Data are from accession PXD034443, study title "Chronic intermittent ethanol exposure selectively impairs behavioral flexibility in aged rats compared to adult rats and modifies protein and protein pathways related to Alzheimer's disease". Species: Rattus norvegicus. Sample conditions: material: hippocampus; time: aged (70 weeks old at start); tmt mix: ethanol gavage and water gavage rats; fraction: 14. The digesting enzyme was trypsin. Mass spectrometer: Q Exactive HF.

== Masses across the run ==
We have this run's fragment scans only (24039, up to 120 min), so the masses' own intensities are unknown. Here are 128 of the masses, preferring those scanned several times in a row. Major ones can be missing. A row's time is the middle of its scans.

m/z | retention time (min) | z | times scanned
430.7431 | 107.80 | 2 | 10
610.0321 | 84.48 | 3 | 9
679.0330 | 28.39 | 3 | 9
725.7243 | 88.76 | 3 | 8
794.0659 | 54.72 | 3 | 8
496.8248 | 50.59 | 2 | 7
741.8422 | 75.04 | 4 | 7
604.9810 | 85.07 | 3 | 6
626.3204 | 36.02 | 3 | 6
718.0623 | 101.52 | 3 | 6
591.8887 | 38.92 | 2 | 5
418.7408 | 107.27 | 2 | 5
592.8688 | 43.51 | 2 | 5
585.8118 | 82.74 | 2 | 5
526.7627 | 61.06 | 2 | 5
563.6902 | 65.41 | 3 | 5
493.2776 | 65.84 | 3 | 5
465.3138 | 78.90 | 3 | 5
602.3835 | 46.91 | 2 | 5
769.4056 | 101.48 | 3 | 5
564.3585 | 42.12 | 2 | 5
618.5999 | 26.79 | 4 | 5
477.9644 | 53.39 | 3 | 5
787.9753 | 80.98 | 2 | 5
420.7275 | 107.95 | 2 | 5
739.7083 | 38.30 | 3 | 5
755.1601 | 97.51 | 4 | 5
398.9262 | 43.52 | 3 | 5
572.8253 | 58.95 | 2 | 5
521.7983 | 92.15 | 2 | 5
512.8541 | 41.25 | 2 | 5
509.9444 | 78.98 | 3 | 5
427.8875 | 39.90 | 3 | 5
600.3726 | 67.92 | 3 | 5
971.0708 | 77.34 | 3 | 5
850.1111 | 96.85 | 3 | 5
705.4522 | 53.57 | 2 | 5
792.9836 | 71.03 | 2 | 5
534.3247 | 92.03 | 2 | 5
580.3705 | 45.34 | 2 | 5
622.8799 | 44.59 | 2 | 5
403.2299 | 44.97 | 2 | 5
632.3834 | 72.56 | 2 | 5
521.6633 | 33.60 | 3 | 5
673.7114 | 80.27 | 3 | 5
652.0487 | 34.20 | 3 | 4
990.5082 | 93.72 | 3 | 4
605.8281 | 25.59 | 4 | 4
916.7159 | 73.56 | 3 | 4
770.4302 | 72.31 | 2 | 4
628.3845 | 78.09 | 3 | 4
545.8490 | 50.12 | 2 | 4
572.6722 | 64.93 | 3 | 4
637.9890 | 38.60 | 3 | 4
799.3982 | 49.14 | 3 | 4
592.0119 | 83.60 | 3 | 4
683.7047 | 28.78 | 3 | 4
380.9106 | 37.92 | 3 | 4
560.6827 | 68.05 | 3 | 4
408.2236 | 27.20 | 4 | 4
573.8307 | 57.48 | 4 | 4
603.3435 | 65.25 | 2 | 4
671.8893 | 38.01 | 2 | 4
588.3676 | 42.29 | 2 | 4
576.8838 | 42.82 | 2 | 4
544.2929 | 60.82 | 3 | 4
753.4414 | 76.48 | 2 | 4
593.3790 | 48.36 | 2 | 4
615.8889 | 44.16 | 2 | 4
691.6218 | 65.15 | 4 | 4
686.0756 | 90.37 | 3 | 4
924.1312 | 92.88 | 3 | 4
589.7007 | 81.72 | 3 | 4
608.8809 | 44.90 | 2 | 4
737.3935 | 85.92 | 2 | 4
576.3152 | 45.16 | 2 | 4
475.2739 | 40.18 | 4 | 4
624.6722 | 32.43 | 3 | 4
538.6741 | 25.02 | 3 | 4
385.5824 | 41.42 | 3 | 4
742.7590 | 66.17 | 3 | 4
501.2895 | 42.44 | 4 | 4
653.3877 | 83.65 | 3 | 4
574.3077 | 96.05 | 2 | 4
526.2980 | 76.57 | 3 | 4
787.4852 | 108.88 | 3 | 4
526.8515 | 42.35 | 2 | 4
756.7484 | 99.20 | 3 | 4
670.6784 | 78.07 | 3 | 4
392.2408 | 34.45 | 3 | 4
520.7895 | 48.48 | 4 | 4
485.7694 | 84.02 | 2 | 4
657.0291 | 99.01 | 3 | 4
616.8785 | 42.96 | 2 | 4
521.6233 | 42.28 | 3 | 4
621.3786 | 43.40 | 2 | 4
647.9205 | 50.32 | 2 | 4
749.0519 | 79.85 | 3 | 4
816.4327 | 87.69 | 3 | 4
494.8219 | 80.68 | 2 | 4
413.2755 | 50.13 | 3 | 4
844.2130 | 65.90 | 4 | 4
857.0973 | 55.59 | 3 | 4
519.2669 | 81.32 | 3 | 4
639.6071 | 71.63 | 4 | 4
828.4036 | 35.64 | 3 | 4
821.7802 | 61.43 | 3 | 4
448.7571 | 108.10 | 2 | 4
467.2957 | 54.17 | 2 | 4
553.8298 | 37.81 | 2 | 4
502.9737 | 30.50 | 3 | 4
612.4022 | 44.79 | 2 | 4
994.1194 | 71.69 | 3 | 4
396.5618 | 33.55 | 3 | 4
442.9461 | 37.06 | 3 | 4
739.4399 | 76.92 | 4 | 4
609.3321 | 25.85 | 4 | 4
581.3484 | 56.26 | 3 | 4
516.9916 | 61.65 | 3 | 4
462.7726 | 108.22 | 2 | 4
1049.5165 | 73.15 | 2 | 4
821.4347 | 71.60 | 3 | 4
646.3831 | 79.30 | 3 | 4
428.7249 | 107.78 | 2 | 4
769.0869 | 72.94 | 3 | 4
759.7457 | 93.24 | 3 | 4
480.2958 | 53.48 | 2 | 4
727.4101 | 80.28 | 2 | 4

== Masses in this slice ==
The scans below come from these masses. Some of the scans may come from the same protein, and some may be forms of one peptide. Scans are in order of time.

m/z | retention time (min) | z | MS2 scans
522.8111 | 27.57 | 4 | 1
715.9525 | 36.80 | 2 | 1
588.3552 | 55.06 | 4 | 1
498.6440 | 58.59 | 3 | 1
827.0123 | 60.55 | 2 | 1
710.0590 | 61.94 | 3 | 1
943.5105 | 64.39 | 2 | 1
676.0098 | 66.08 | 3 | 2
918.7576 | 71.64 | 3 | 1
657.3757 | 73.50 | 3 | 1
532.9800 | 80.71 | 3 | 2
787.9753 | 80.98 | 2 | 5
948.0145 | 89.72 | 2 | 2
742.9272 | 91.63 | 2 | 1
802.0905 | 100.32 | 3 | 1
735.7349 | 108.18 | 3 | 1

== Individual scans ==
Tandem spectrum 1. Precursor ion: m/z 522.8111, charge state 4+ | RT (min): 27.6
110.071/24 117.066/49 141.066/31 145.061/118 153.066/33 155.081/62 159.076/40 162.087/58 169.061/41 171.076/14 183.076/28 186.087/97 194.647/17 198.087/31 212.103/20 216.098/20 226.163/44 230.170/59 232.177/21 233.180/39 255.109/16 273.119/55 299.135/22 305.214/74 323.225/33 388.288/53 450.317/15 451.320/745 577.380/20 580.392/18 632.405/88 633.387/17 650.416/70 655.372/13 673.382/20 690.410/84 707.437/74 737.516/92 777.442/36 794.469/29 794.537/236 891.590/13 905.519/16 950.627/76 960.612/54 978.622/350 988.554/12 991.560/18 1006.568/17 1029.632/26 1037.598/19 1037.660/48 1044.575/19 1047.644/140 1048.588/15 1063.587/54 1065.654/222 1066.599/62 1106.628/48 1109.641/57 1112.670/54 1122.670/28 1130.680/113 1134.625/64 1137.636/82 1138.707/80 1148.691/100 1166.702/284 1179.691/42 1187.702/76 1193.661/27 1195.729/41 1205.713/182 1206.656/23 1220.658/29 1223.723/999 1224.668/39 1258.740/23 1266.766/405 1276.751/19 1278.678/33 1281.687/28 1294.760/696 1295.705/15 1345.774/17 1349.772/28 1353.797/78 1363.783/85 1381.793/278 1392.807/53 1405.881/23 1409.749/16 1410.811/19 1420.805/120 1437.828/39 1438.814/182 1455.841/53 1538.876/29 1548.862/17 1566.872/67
ID: [+304.2071]-K[+304.2071]GPSSTGASGQAK[+304.2071]
Estimated probability: 99%
Source protein: SAFB-like transcription modulator (Sltm, A0A0G2K904)
Interpreted peaks:
b7: 1223.723
y1: 451.320
b8: 1294.760
a8: 1266.766
b4: 978.622
b6: 1166.702
b9: 1381.793
b2: 794.537
b5: 1065.654
b7-H2O: 1205.713
b10: 1438.814
b5-H2O: 1047.644
b10-H2O: 1420.805
internal SG: 145.061
b6-H2O: 1148.691
internal GQ: 186.087
b1: 737.516
y3-H2O: 632.405
b9-H2O: 1363.783
y4-NH3: 690.410
a6: 1138.707
a9: 1353.797
a4: 950.627
intact tag: 305.214
y4: 707.437
y3: 650.416
b11: 1566.872
internal GP: 155.081
internal SGQ: 273.119
b4-H2O: 960.612
internal SG-CO: 117.066
a5: 1037.660
y1^2+: 226.163
a7: 1195.729
internal TG: 159.076
y5-NH3: 777.442
internal TG-H2O: 141.066
internal GAS-H2O: 198.087
y5: 794.469
a11: 1538.876
internal GAS: 216.098
b8-H2O: 1276.751
a10: 1410.811
y3-NH3: 633.387
b11-H2O: 1548.862
internal SGQ-H2O: 255.109
b3: 891.590

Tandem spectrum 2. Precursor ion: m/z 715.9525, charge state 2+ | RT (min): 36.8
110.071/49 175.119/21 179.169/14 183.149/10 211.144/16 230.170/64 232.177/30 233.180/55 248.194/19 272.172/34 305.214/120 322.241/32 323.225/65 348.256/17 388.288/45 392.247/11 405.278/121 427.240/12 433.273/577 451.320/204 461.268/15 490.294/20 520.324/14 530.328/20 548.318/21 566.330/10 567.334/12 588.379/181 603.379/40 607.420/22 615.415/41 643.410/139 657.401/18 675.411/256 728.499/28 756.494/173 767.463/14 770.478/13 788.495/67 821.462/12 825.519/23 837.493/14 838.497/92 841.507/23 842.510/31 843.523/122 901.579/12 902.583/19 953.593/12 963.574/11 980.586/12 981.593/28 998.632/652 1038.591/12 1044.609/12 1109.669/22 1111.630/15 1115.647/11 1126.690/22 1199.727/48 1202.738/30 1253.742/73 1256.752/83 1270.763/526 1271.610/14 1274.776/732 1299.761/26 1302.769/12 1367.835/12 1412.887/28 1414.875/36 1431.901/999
ID: [+304.2071]-QPLLSHK[+304.2071]
Estimated probability: 99%
Source protein: Solute carrier family 22 member 23 (Slc22a23, Q9QZG1)
Interpreted peaks:
y6: 998.632
b1: 433.273
y3: 675.411
y1: 451.320
y2: 588.379
b4: 756.494
b3: 643.410
b5: 843.523
a1: 405.278
intact tag: 305.214
y4: 788.495
immonium H: 110.071
a3: 615.415
a4: 728.499
b5-H2O: 825.519
internal PLLSH: 548.318
b2: 530.328
y3-H2O: 657.401
internal PL: 211.144
y4-H2O: 770.478
b6: 980.586
y5: 901.579
internal PL-CO: 183.149

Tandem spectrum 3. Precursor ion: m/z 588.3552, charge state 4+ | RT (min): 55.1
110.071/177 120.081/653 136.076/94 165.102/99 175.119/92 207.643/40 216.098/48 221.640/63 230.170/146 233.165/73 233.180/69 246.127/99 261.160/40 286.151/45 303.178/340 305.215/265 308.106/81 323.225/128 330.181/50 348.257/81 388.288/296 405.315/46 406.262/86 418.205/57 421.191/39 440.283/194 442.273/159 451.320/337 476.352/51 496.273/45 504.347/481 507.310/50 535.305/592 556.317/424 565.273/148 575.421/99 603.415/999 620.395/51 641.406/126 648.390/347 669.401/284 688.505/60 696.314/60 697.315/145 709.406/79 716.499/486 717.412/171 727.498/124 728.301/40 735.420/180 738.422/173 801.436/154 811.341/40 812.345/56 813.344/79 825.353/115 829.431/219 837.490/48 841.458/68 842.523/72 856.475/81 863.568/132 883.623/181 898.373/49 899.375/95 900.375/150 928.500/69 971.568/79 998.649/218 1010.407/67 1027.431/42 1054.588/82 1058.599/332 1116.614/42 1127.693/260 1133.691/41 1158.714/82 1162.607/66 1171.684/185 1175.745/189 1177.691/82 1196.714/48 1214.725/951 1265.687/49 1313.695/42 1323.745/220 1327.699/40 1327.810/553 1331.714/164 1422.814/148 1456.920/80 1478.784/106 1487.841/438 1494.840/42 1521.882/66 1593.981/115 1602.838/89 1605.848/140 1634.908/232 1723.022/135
ID: K[+304.2071]AVLFC[+57.0215]LSEDK[+304.2071]K[+304.2071]
Estimated probability: 55%
Lower-ranked matches: [+304.2071]-KAVLFC[+57.0215]LSEDK[+304.2071]K[+304.2071] (prob. 45%)
Source protein: Cofilin-1 (Cfl1, P45592)
Interpreted peaks for the leading candidate:
b3: 603.415
y5: 1214.725
immonium F: 120.081
y6: 1327.810
b4: 716.499
b2: 504.347
y7: 1487.841
y1: 451.320
intact tag: 305.215
y4: 1127.693
y8: 1634.908
y3: 998.649
y2: 883.623
y7-H2O^2+: 735.420
b5: 863.568
a3: 575.421
a4: 688.505
a2: 476.352
y5-H2O: 1196.714
a1: 405.315
internal LFC[+57.0215]: 421.191

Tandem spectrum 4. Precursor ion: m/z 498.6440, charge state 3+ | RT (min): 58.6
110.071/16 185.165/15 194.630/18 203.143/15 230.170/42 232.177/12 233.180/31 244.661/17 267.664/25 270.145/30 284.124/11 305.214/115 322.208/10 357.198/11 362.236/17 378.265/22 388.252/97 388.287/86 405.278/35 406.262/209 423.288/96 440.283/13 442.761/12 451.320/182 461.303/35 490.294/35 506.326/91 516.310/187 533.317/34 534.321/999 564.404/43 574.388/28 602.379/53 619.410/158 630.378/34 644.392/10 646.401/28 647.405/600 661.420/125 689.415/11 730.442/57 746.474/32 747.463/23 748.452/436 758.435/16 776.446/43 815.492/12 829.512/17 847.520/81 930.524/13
ID: [+304.2071]-TQLVSN[-17.0265]LK[+304.2071]
Estimated probability: 75%
Source protein: Aspartate aminotransferase, mitochondrial (Got2, P00507), if the peptide is right
Interpreted peaks:
b2: 534.321
b3: 647.405
y4: 748.452
b1: 406.262
b2-H2O: 516.310
y1: 451.320
a3: 619.410
y3: 661.420
intact tag: 305.214
a2: 506.326
y5: 847.520
y4-H2O: 730.442
y2: 564.404
b3-NH3: 630.378
b4: 746.474
p^2+: 747.463
a1: 378.265
y5-H2O: 829.512
b6: 930.524
b5-H2O: 815.492
internal VSN[-17.0265]: 284.124
y3-NH3: 644.392

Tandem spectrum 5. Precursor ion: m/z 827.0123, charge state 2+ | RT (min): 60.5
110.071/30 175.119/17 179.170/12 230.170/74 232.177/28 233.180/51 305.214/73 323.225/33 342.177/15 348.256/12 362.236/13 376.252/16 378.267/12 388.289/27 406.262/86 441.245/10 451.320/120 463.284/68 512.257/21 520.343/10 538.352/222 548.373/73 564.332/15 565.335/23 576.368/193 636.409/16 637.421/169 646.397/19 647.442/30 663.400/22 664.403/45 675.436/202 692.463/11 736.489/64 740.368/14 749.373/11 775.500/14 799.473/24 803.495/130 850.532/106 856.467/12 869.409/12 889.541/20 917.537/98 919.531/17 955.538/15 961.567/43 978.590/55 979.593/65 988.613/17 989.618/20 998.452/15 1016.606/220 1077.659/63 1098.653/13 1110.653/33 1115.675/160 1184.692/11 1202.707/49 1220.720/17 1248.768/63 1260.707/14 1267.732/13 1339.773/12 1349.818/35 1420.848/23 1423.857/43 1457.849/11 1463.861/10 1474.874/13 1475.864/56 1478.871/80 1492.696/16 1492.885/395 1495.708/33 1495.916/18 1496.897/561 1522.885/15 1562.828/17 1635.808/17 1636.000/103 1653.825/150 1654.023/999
ID: [+304.2071]-TGLVQNVVSK[+304.2071]
Estimated probability: 99%
Source protein: Solute carrier family 22 member 23 (Slc22a23, Q9QZG1)
Interpreted peaks:
y2: 538.352
b7: 1016.606
b4: 675.436
b3: 576.368
y3: 637.421
b8: 1115.675
b5: 803.495
y1: 451.320
y5: 850.532
b6: 917.537
b1: 406.262
a3: 548.373
intact tag: 305.214
b2: 463.284
y6 iso1: 979.593
y4: 736.489
y7: 1077.659
y6: 978.590
b9: 1202.707
y6-NH3: 961.567
a4: 647.442
a6: 889.541
a7 iso1: 989.618
a7: 988.613
internal VQN: 342.177
a5: 775.500
b8-NH3: 1098.653
a1: 378.267
b9-H2O: 1184.692
y2-H2O: 520.343
internal VQNV: 441.245

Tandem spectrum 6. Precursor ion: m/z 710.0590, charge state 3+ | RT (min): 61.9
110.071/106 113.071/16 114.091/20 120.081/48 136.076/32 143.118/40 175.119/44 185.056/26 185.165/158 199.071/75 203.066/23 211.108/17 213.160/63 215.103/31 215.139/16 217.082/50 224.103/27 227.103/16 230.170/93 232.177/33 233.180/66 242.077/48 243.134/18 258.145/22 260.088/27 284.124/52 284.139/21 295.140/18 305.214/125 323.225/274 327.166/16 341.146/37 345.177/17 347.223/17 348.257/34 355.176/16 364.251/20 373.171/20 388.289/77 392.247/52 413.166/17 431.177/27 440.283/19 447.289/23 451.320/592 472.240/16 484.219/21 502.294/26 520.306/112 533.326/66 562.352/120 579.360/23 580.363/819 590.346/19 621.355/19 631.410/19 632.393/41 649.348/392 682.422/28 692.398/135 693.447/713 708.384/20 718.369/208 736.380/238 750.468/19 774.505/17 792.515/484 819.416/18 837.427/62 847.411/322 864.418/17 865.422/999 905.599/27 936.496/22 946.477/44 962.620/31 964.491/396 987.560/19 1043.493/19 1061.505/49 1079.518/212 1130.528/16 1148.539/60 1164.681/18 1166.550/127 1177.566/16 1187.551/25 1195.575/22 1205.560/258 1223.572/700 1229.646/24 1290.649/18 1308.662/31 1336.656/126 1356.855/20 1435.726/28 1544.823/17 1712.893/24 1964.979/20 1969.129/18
ID: [+304.2071]-SQESEVDSGIVIEK[+304.2071]
Estimated probability: 99%
Source protein: Two pore calcium channel protein 1 (Tpcn1, Q9WTN5)
Interpreted peaks:
b5: 865.422
y2: 580.363
y3: 693.447
b9: 1223.572
y1: 451.320
y4: 792.515
b6: 964.491
b3: 649.348
b5-H2O: 847.411
b9-H2O: 1205.560
b4: 736.380
b7: 1079.518
b4-H2O: 718.369
internal IV-CO: 185.165
b8: 1166.550
b10: 1336.656
intact tag: 305.214
y2-H2O: 562.352
b2: 520.306
internal ES-H2O: 199.071
internal IV: 213.160
a5: 837.427
b8-H2O: 1148.539
b1: 392.247
internal ES: 217.082
b7-H2O: 1061.505
internal DSG-H2O: 242.077
b6-H2O: 946.477
internal VD: 215.103
y6: 962.620
a10: 1308.662
b11: 1435.726
y5: 905.599
internal DSG: 260.088
internal SEVD: 431.177
b2-H2O: 502.294
internal DS-H2O: 185.056
internal DS: 203.066
a9: 1195.575
a6: 936.496
internal SGI: 258.145
internal DSGI: 373.171
a1: 364.251
a4: 708.384
a3: 621.355
internal IE: 243.134
y8: 1164.681
y3^2+: 347.223
y4-H2O: 774.505
internal IE-CO: 215.139

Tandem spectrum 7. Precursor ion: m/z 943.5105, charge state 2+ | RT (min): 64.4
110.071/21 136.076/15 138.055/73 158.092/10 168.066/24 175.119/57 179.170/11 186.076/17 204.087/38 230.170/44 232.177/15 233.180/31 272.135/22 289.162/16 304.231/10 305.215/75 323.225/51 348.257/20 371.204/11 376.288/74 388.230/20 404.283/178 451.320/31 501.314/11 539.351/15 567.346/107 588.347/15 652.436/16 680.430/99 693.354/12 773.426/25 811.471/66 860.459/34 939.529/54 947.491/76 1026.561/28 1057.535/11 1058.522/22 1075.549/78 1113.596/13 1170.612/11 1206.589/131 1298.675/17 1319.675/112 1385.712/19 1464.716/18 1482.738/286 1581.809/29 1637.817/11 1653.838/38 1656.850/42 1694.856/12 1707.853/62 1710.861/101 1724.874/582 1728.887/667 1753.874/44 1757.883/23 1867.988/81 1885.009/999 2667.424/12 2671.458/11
ID: [+304.2071]-VYLMQSSGQSIVNR
Estimated probability: 99%
Source protein: ATP-binding cassette sub-family B member 10, mitochondrial (Abcb10, Q5FVL8)
Interpreted peaks:
y13: 1482.738
b1: 404.283
y11: 1206.589
y12: 1319.675
b2: 567.346
b3: 680.430
y10: 1075.549
y9: 947.491
intact tag: 305.215
a1: 376.288
b4: 811.471
y1: 175.119
b5: 939.529
y8: 860.459
b6: 1026.561
y7: 773.426
y2-NH3: 272.135
y10-NH3: 1058.522
y3: 388.230
b10: 1385.712
y13-H2O: 1464.716
b9: 1298.675
a3: 652.436
y2: 289.162
immonium Y: 136.076
a2: 539.351
y5: 588.347
b7: 1113.596
b8: 1170.612
y10-H2O: 1057.535
y4: 501.314
y3-NH3: 371.204
y1-NH3: 158.092

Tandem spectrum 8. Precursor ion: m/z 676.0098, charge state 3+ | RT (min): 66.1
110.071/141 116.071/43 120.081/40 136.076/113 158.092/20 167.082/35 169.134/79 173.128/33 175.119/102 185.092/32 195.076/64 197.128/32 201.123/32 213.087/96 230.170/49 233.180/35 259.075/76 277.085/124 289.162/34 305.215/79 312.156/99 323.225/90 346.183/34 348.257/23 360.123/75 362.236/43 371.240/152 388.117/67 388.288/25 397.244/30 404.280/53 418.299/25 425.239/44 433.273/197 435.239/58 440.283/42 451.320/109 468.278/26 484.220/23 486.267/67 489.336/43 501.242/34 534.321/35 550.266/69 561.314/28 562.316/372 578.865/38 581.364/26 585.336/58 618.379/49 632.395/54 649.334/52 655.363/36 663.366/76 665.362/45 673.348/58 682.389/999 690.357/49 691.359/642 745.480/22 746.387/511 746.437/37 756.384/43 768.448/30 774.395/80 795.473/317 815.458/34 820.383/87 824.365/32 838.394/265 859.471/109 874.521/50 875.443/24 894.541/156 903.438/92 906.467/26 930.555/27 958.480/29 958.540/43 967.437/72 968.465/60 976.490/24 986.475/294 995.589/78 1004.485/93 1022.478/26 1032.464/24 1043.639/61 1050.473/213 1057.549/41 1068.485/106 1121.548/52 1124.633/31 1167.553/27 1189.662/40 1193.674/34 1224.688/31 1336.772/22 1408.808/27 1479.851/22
ID: [+304.2071]-GAEEM[+15.9949]ETVIPVDIM[+15.9949]R
Estimated probability: 99%
Source protein: Parkinson disease protein 7 homolog (Park7, O88767)
Interpreted peaks:
y6-CH4SO: 682.389
b4: 691.359
y6: 746.387
b3: 562.316
y7-CH4SO: 795.473
b5: 838.394
b7-H2O: 1050.473
b2: 433.273
y8-CH4SO: 894.541
y3-CH4SO: 371.240
y7: 859.471
b7: 1068.485
y1: 175.119
internal PVD: 312.156
b7-CH4SO: 1004.485
b6-CH4SO: 903.438
b5-H2O: 820.383
b5-CH4SO: 774.395
intact tag: 305.215
y9-CH4SO: 995.589
a4: 663.366
b6: 967.437
y4: 550.266
y4-CH4SO: 486.267
b4-H2O: 673.348
y5-CH4SO: 585.336
y3: 435.239
y5: 649.334
internal IPVD: 425.239
b1: 362.236
y8: 958.540
a3: 534.321
y10-CH4SO: 1124.633
b8: 1167.553
y1-NH3: 158.092

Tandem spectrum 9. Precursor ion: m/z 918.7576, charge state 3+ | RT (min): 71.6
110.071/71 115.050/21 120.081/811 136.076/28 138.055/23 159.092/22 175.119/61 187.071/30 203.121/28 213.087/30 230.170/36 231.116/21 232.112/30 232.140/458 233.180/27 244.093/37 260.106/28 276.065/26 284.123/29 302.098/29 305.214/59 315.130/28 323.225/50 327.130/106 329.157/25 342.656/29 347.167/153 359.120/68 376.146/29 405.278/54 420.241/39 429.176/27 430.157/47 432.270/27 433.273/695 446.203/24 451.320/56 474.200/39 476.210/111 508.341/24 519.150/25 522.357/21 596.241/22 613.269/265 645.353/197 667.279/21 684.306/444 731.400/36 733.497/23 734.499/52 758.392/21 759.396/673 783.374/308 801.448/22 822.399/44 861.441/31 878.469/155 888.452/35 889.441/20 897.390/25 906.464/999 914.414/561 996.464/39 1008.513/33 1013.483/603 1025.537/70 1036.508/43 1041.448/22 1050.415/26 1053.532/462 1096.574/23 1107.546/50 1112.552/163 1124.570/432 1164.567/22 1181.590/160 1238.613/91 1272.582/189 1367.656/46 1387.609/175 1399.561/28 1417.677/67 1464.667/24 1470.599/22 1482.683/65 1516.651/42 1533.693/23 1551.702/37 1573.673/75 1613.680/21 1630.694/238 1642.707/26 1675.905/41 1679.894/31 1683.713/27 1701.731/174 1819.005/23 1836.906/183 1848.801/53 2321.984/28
ID: [+304.2071]-QPDNFFAGGEDC[+57.0215]VVMVAHEN[+0.9840]GR
Estimated probability: 99%
Source protein: Neurocan core protein (Ncan, P55067)
Interpreted peaks:
b5: 906.464
immonium F: 120.081
b1: 433.273
b4: 759.396
y9: 1013.483
y8: 914.414
b6: 1053.532
y2: 232.140
y6: 684.306
b7: 1124.570
y7: 783.374
y5: 613.269
y15: 1630.694
b3: 645.353
y11: 1272.582
y12: 1387.609
y16: 1701.731
y10: 1112.552
b8: 1181.590
a5: 878.469
y3: 347.167
y4: 476.210
internal PDN: 327.130
b9: 1238.613
y14: 1573.673
immonium H: 110.071
a6: 1025.537
internal GGED: 359.120
b11: 1482.683
y1: 175.119
intact tag: 305.214
a1: 405.278
y17: 1848.801
b7-NH3: 1107.546
b10: 1367.656
b6-NH3: 1036.508
y13: 1516.651
y9-NH3: 996.464
internal PDNF: 474.200
internal GGE: 244.093
a4: 731.400
b5-H2O: 888.452
internal GE: 187.071
internal C[+57.0215]V-CO: 232.112
internal PD: 213.087
y6^2+: 342.656
internal GED: 302.098
internal AGGE: 315.130
internal C[+57.0215]V: 260.106
y21: 2321.984
internal VM-CO: 203.121
y16-H2O: 1683.713
b12: 1642.707
internal DC[+57.0215]: 276.065
y3-H2O: 329.157
y8-NH3: 897.390
b11-H2O: 1464.667
a7: 1096.574
y5-NH3: 596.241
b8-NH3: 1164.567
internal GG: 115.050
y6-NH3: 667.279
internal VM: 231.116
y15-NH3: 1613.680
b5-NH3: 889.441

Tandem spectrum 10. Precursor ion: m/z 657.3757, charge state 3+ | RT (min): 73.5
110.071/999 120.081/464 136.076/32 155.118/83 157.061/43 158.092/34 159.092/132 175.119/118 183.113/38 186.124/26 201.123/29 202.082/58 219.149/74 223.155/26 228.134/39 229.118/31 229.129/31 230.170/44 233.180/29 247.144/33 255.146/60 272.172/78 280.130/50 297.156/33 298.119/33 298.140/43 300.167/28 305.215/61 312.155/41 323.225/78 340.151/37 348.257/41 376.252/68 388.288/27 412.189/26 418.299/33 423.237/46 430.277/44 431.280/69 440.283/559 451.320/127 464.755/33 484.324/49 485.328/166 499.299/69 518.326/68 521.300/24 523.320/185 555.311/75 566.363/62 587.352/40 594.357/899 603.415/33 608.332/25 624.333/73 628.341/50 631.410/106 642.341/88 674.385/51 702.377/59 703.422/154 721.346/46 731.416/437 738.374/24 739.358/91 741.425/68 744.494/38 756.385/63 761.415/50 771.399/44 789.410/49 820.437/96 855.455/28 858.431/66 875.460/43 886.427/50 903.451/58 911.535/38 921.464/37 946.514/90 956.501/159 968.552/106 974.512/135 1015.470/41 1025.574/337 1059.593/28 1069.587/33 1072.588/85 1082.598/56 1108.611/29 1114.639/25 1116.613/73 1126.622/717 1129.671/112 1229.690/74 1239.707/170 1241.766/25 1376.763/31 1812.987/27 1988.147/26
ID: [+304.2071]-AFAHITGGGLLENIPR
Estimated probability: 99%
Source protein: Trifunctional purine biosynthetic protein adenosine-3 (Gart, A6JLG8)
Interpreted peaks:
immonium H: 110.071
b3: 594.357
y11: 1126.622
immonium F: 120.081
b4: 731.416
y10: 1025.574
b2: 523.320
y12: 1239.707
a4: 703.422
y1: 175.119
y9: 968.552
y2: 272.172
b10: 1229.690
b9: 1116.613
y4: 499.299
b1: 376.252
y6: 741.425
a3: 566.363
intact tag: 305.215
y2-NH3: 255.146
y5: 628.341
internal AHIT: 423.237
a1: 348.257
internal NI: 228.134
y8: 911.535
y1-NH3: 158.092
y13: 1376.763
y11-H2O: 1108.611
b8: 1059.593
b8-H2O^2+: 521.300

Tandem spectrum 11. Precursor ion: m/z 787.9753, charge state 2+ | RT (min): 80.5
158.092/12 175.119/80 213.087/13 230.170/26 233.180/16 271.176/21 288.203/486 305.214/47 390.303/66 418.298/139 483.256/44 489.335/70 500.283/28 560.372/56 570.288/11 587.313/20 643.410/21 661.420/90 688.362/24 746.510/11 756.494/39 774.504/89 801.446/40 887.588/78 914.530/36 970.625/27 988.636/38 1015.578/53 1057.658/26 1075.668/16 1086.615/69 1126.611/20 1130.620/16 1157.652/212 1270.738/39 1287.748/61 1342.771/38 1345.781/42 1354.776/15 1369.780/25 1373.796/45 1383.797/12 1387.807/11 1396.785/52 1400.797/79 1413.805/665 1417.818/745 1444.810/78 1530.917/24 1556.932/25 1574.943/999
ID: [+304.2071]-IAATILTSPDLR
Estimated probability: 99%
Source protein: Aspartate aminotransferase, mitochondrial (Got2, P00507)
Interpreted peaks:
p: 1574.943
y2: 288.203
y11: 1157.652
b1: 418.298
b4: 661.420
b5: 774.504
y1: 175.119
b6: 887.588
b2: 489.335
y10: 1086.615
a1: 390.303
b10: 1287.748
b3: 560.372
y9: 1015.578
intact tag: 305.214
y4-NH3: 483.256
y7: 801.446
b5-H2O: 756.494
b7: 988.636
y8: 914.530
y4: 500.283
b7-H2O: 970.625
b8-H2O: 1057.658
y6: 688.362
b4-H2O: 643.410
y2-NH3: 271.176
y5: 587.313
b8: 1075.668
y1-NH3: 158.092
y5-NH3: 570.288
a5: 746.510

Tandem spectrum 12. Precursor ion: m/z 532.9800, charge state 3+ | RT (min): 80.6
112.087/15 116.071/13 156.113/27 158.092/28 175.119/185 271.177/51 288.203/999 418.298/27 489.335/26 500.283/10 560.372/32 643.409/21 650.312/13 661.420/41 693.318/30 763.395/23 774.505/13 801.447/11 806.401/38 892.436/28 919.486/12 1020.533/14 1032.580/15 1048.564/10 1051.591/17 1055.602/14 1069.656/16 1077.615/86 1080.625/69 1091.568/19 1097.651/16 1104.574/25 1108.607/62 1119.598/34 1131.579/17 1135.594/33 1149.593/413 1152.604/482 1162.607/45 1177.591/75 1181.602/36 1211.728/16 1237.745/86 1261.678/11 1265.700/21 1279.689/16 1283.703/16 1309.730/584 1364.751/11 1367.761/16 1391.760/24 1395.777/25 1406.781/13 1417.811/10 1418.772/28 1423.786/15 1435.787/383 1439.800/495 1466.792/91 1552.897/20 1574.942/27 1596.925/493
ID: no reliable match

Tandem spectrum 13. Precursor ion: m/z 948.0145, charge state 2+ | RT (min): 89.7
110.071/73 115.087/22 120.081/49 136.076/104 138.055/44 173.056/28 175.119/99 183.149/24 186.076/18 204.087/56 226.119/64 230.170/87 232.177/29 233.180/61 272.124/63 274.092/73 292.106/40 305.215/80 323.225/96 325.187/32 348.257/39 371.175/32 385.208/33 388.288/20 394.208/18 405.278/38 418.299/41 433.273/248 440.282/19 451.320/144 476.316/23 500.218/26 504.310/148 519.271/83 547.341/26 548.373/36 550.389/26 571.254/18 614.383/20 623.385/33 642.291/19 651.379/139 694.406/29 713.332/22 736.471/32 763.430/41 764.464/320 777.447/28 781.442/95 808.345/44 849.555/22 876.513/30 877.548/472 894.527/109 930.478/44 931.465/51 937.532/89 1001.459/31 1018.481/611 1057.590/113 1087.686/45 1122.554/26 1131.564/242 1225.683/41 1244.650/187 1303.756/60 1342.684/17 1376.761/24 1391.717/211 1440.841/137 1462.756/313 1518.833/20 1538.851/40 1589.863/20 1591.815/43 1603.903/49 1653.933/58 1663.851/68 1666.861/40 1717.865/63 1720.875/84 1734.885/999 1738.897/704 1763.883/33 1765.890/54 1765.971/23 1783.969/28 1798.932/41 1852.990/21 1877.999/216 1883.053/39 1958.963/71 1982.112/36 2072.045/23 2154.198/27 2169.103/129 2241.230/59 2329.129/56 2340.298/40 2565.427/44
ID: [+304.2071]-QAFLLPIC[+57.0215]EAAAMR
Estimated probability: 99%
Source protein: Ral GTPase-activating protein subunit alpha-1 (Ralgapa1, O55007)
Interpreted peaks:
y9: 1018.481
b5: 877.548
b4: 764.464
y13: 1462.756
b1: 433.273
y10: 1131.564
y12: 1391.717
y11: 1244.650
b2: 504.310
b3: 651.379
y1: 175.119
y5: 519.271
intact tag: 305.215
internal EAA: 272.124
immonium F: 120.081
b7: 1087.686
y7: 808.345
a1: 405.278
a3: 623.385
a4: 736.471
internal PIC[+57.0215]: 371.175
y9-NH3: 1001.459
internal PIC[+57.0215]E: 500.218
b9: 1376.761
a2: 476.316
a5: 849.555
b12: 1589.863
b11: 1518.833
internal PIC[+57.0215]EAA: 642.291
internal PIC[+57.0215]EA: 571.254

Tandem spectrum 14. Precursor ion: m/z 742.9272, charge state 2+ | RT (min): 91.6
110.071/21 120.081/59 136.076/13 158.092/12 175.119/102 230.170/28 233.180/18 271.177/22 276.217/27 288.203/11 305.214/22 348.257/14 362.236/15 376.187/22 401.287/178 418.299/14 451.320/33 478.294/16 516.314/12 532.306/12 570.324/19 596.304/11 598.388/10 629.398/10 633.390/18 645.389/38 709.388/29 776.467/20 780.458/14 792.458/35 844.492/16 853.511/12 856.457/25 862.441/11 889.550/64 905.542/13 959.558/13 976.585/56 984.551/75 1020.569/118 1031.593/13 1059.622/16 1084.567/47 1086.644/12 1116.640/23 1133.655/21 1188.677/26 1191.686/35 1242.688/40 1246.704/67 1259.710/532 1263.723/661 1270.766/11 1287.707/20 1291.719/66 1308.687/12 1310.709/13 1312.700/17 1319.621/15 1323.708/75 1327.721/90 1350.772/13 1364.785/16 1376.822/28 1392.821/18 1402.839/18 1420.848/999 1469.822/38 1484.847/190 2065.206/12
ID: [+304.2071]-GM[+15.9949]SIFLDILR
Estimated probability: 99%
Source protein: N-terminal EF-hand calcium-binding protein 1 (Necab1, Q9ESB5)
Interpreted peaks:
p: 1484.847
y3: 401.287
b7-CH4SO: 1020.569
y1: 175.119
y7: 889.550
immonium F: 120.081
y8: 976.585
b7: 1084.567
b4-CH4SO: 645.389
b5-CH4SO: 792.458
b4: 709.388
b5: 856.457
intact tag: 305.214
y2-NH3: 271.177
b8-CH4SO: 1133.655
y6: 776.467
y9-CH4SO: 1059.622
b1: 362.236
b6-CH4SO: 905.542
y8-NH3: 959.558
y1-NH3: 158.092
b3-CH4SO: 532.306
y4: 516.314
b3: 596.304
y2: 288.203
y5: 629.398

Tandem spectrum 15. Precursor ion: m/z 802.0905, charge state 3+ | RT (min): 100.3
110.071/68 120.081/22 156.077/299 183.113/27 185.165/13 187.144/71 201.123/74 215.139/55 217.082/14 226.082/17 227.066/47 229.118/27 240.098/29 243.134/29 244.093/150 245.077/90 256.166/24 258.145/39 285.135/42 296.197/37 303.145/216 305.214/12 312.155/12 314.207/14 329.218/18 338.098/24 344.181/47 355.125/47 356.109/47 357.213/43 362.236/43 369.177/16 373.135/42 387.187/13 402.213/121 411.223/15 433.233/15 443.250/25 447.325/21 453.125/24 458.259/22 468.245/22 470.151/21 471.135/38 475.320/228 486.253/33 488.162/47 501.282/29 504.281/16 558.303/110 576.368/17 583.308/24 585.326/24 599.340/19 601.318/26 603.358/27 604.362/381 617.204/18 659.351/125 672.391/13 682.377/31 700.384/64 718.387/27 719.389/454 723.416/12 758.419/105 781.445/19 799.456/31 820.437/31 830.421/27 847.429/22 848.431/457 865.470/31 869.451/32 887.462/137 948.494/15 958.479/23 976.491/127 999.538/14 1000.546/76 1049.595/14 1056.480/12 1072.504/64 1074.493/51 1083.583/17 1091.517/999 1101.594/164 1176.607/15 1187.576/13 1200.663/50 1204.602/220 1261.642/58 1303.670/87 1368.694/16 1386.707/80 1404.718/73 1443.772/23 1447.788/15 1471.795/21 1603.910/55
ID: [+304.2071]-GIEDEQDLVTLEVTGVVFH
Estimated probability: 99%
Source protein: Neurocan core protein (Ncan, P55067)
Interpreted peaks:
b7: 1091.517
b5: 848.431
b4: 719.389
b3: 604.362
y1: 156.077
b2: 475.320
b8: 1204.602
y2: 303.145
y10: 1101.594
internal QD: 244.093
y8: 887.462
b6: 976.491
y6: 659.351
y3: 402.213
y5: 558.303
y7: 758.419
internal ED: 245.077
b9: 1303.670
b10-H2O: 1386.707
y9: 1000.546
internal VT: 201.123
b10: 1404.718
internal TL-CO: 187.144
immonium H: 110.071
internal TL: 215.139
b7-NH3: 1074.493
y11: 1200.663
internal DEQD: 488.162
internal DEQ-H2O: 355.125
internal ED-H2O: 227.066
internal TLE: 344.181
b1: 362.236
internal VTGV: 357.213
internal DEQ: 373.135
y2-H2O: 285.135
internal VTG: 258.145
internal LVT-H2O: 296.197
y8-H2O: 869.451
a5: 820.437
y4: 501.282
internal IE: 243.134
b5-H2O: 830.421
internal DL: 229.118
internal VT-H2O: 183.113
internal VTLE: 443.250
internal GVV: 256.166
b6-H2O: 958.479
immonium F: 120.081
a2: 447.325
y10-H2O: 1083.583
a3: 576.368
a8: 1176.607
a6: 948.494
internal LVT: 314.207
internal ED-CO: 217.082
internal EVTG: 387.187
b8-NH3: 1187.576
intact tag: 305.214

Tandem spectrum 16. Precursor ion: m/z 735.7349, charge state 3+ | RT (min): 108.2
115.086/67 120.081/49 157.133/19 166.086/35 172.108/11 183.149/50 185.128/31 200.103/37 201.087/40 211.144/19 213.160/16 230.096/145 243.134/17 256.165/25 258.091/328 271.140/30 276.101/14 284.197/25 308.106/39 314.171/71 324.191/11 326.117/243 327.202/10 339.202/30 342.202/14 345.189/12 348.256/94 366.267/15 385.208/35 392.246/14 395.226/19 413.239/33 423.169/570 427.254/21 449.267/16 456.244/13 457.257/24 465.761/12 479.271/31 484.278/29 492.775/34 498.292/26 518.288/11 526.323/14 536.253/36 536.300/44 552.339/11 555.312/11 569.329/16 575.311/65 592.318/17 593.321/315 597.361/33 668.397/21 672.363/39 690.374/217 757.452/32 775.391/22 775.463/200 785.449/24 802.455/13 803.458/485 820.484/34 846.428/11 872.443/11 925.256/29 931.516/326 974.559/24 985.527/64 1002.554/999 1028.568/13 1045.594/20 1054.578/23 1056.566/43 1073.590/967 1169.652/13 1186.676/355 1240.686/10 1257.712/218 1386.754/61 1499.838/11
ID: [+304.2071]-SGSGPIQAALAELVALPC[+57.0215]F
Estimated probability: 99%
Source protein: Neurocan core protein (Ncan, P55067)
Interpreted peaks:
b8: 1002.554
b9: 1073.590
y3: 423.169
b6: 803.458
b10: 1186.676
internal PC[+57.0215]: 258.091
b7: 931.516
b4: 593.321
y2: 326.117
b11: 1257.712
b5: 690.374
a6: 775.463
internal PC[+57.0215]-CO: 230.096
internal LAE: 314.171
b4-H2O: 575.311
b8-NH3: 985.527
b12: 1386.754
internal PI-CO: 183.149
immonium F: 120.081
b3: 536.300
b9-NH3: 1056.566
internal AE: 201.087
b5-H2O: 672.363
y2-H2O: 308.106
internal QA: 200.103
y4: 536.253
internal ALAE: 385.208
y1: 166.086
internal AELV: 413.239
internal AL: 185.128
internal QAA: 271.140
internal PIQ: 339.202
internal LVA: 284.197
internal AAL: 256.165
b6-H2O: 785.449
a8: 974.559
internal LAEL: 427.254
a9: 1045.594
internal PI: 211.144
internal AL-CO: 157.133
internal EL: 243.134
b2: 449.267
internal LV: 213.160
b1: 392.246
internal ELV: 342.202
b10-NH3: 1169.652
b3-H2O: 518.288
internal QA-CO: 172.108
internal ELV-H2O: 324.191
b13: 1499.838
internal AALA: 327.202
b11-NH3: 1240.686

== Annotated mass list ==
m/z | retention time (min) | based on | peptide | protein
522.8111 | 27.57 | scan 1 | [+304.2071]-K[+304.2071]GPSSTGASGQAK[+304.2071] | Sltm
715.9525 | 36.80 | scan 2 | [+304.2071]-QPLLSHK[+304.2071] | Slc22a23
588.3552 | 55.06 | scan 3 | K[+304.2071]AVLFC[+57.0215]LSEDK[+304.2071]K[+304.2071] (site uncertain) | Cfl1
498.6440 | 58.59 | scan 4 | [+304.2071]-TQLVSN[-17.0265]LK[+304.2071] (uncertain) | Got2, if the peptide is right
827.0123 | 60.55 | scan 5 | [+304.2071]-TGLVQNVVSK[+304.2071] | Slc22a23
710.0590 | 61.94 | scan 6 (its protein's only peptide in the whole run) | [+304.2071]-SQESEVDSGIVIEK[+304.2071] | Tpcn1 (rests on one peptide)
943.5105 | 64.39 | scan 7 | [+304.2071]-VYLMQSSGQSIVNR | Abcb10
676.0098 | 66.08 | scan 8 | [+304.2071]-GAEEM[+15.9949]ETVIPVDIM[+15.9949]R | Park7
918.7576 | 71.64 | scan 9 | [+304.2071]-QPDNFFAGGEDC[+57.0215]VVMVAHEN[+0.9840]GR | Ncan
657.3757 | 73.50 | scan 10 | [+304.2071]-AFAHITGGGLLENIPR | Gart
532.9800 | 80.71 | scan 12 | not assigned | -
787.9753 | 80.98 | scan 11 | [+304.2071]-IAATILTSPDLR | Got2
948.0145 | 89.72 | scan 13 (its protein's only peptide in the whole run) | [+304.2071]-QAFLLPIC[+57.0215]EAAAMR | Ralgapa1 (rests on one peptide)
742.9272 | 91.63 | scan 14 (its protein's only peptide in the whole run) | [+304.2071]-GM[+15.9949]SIFLDILR | Necab1 (rests on one peptide)
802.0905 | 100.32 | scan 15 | [+304.2071]-GIEDEQDLVTLEVTGVVFH | Ncan
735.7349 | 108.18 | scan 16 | [+304.2071]-SGSGPIQAALAELVALPC[+57.0215]F | Ncan

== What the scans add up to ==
- Scans 2 and 5: 2 peptides of Solute carrier family 22 member 23 (Slc22a23, Q9QZG1). These scans cover residues 204-213 and 642-648 of its 689 residues.
- Scans 9, 15 and 16: 3 peptides of Neurocan core protein (Ncan, P55067). These scans cover residues 41-59, 144-162 and 1114-1135 of its 1257 residues.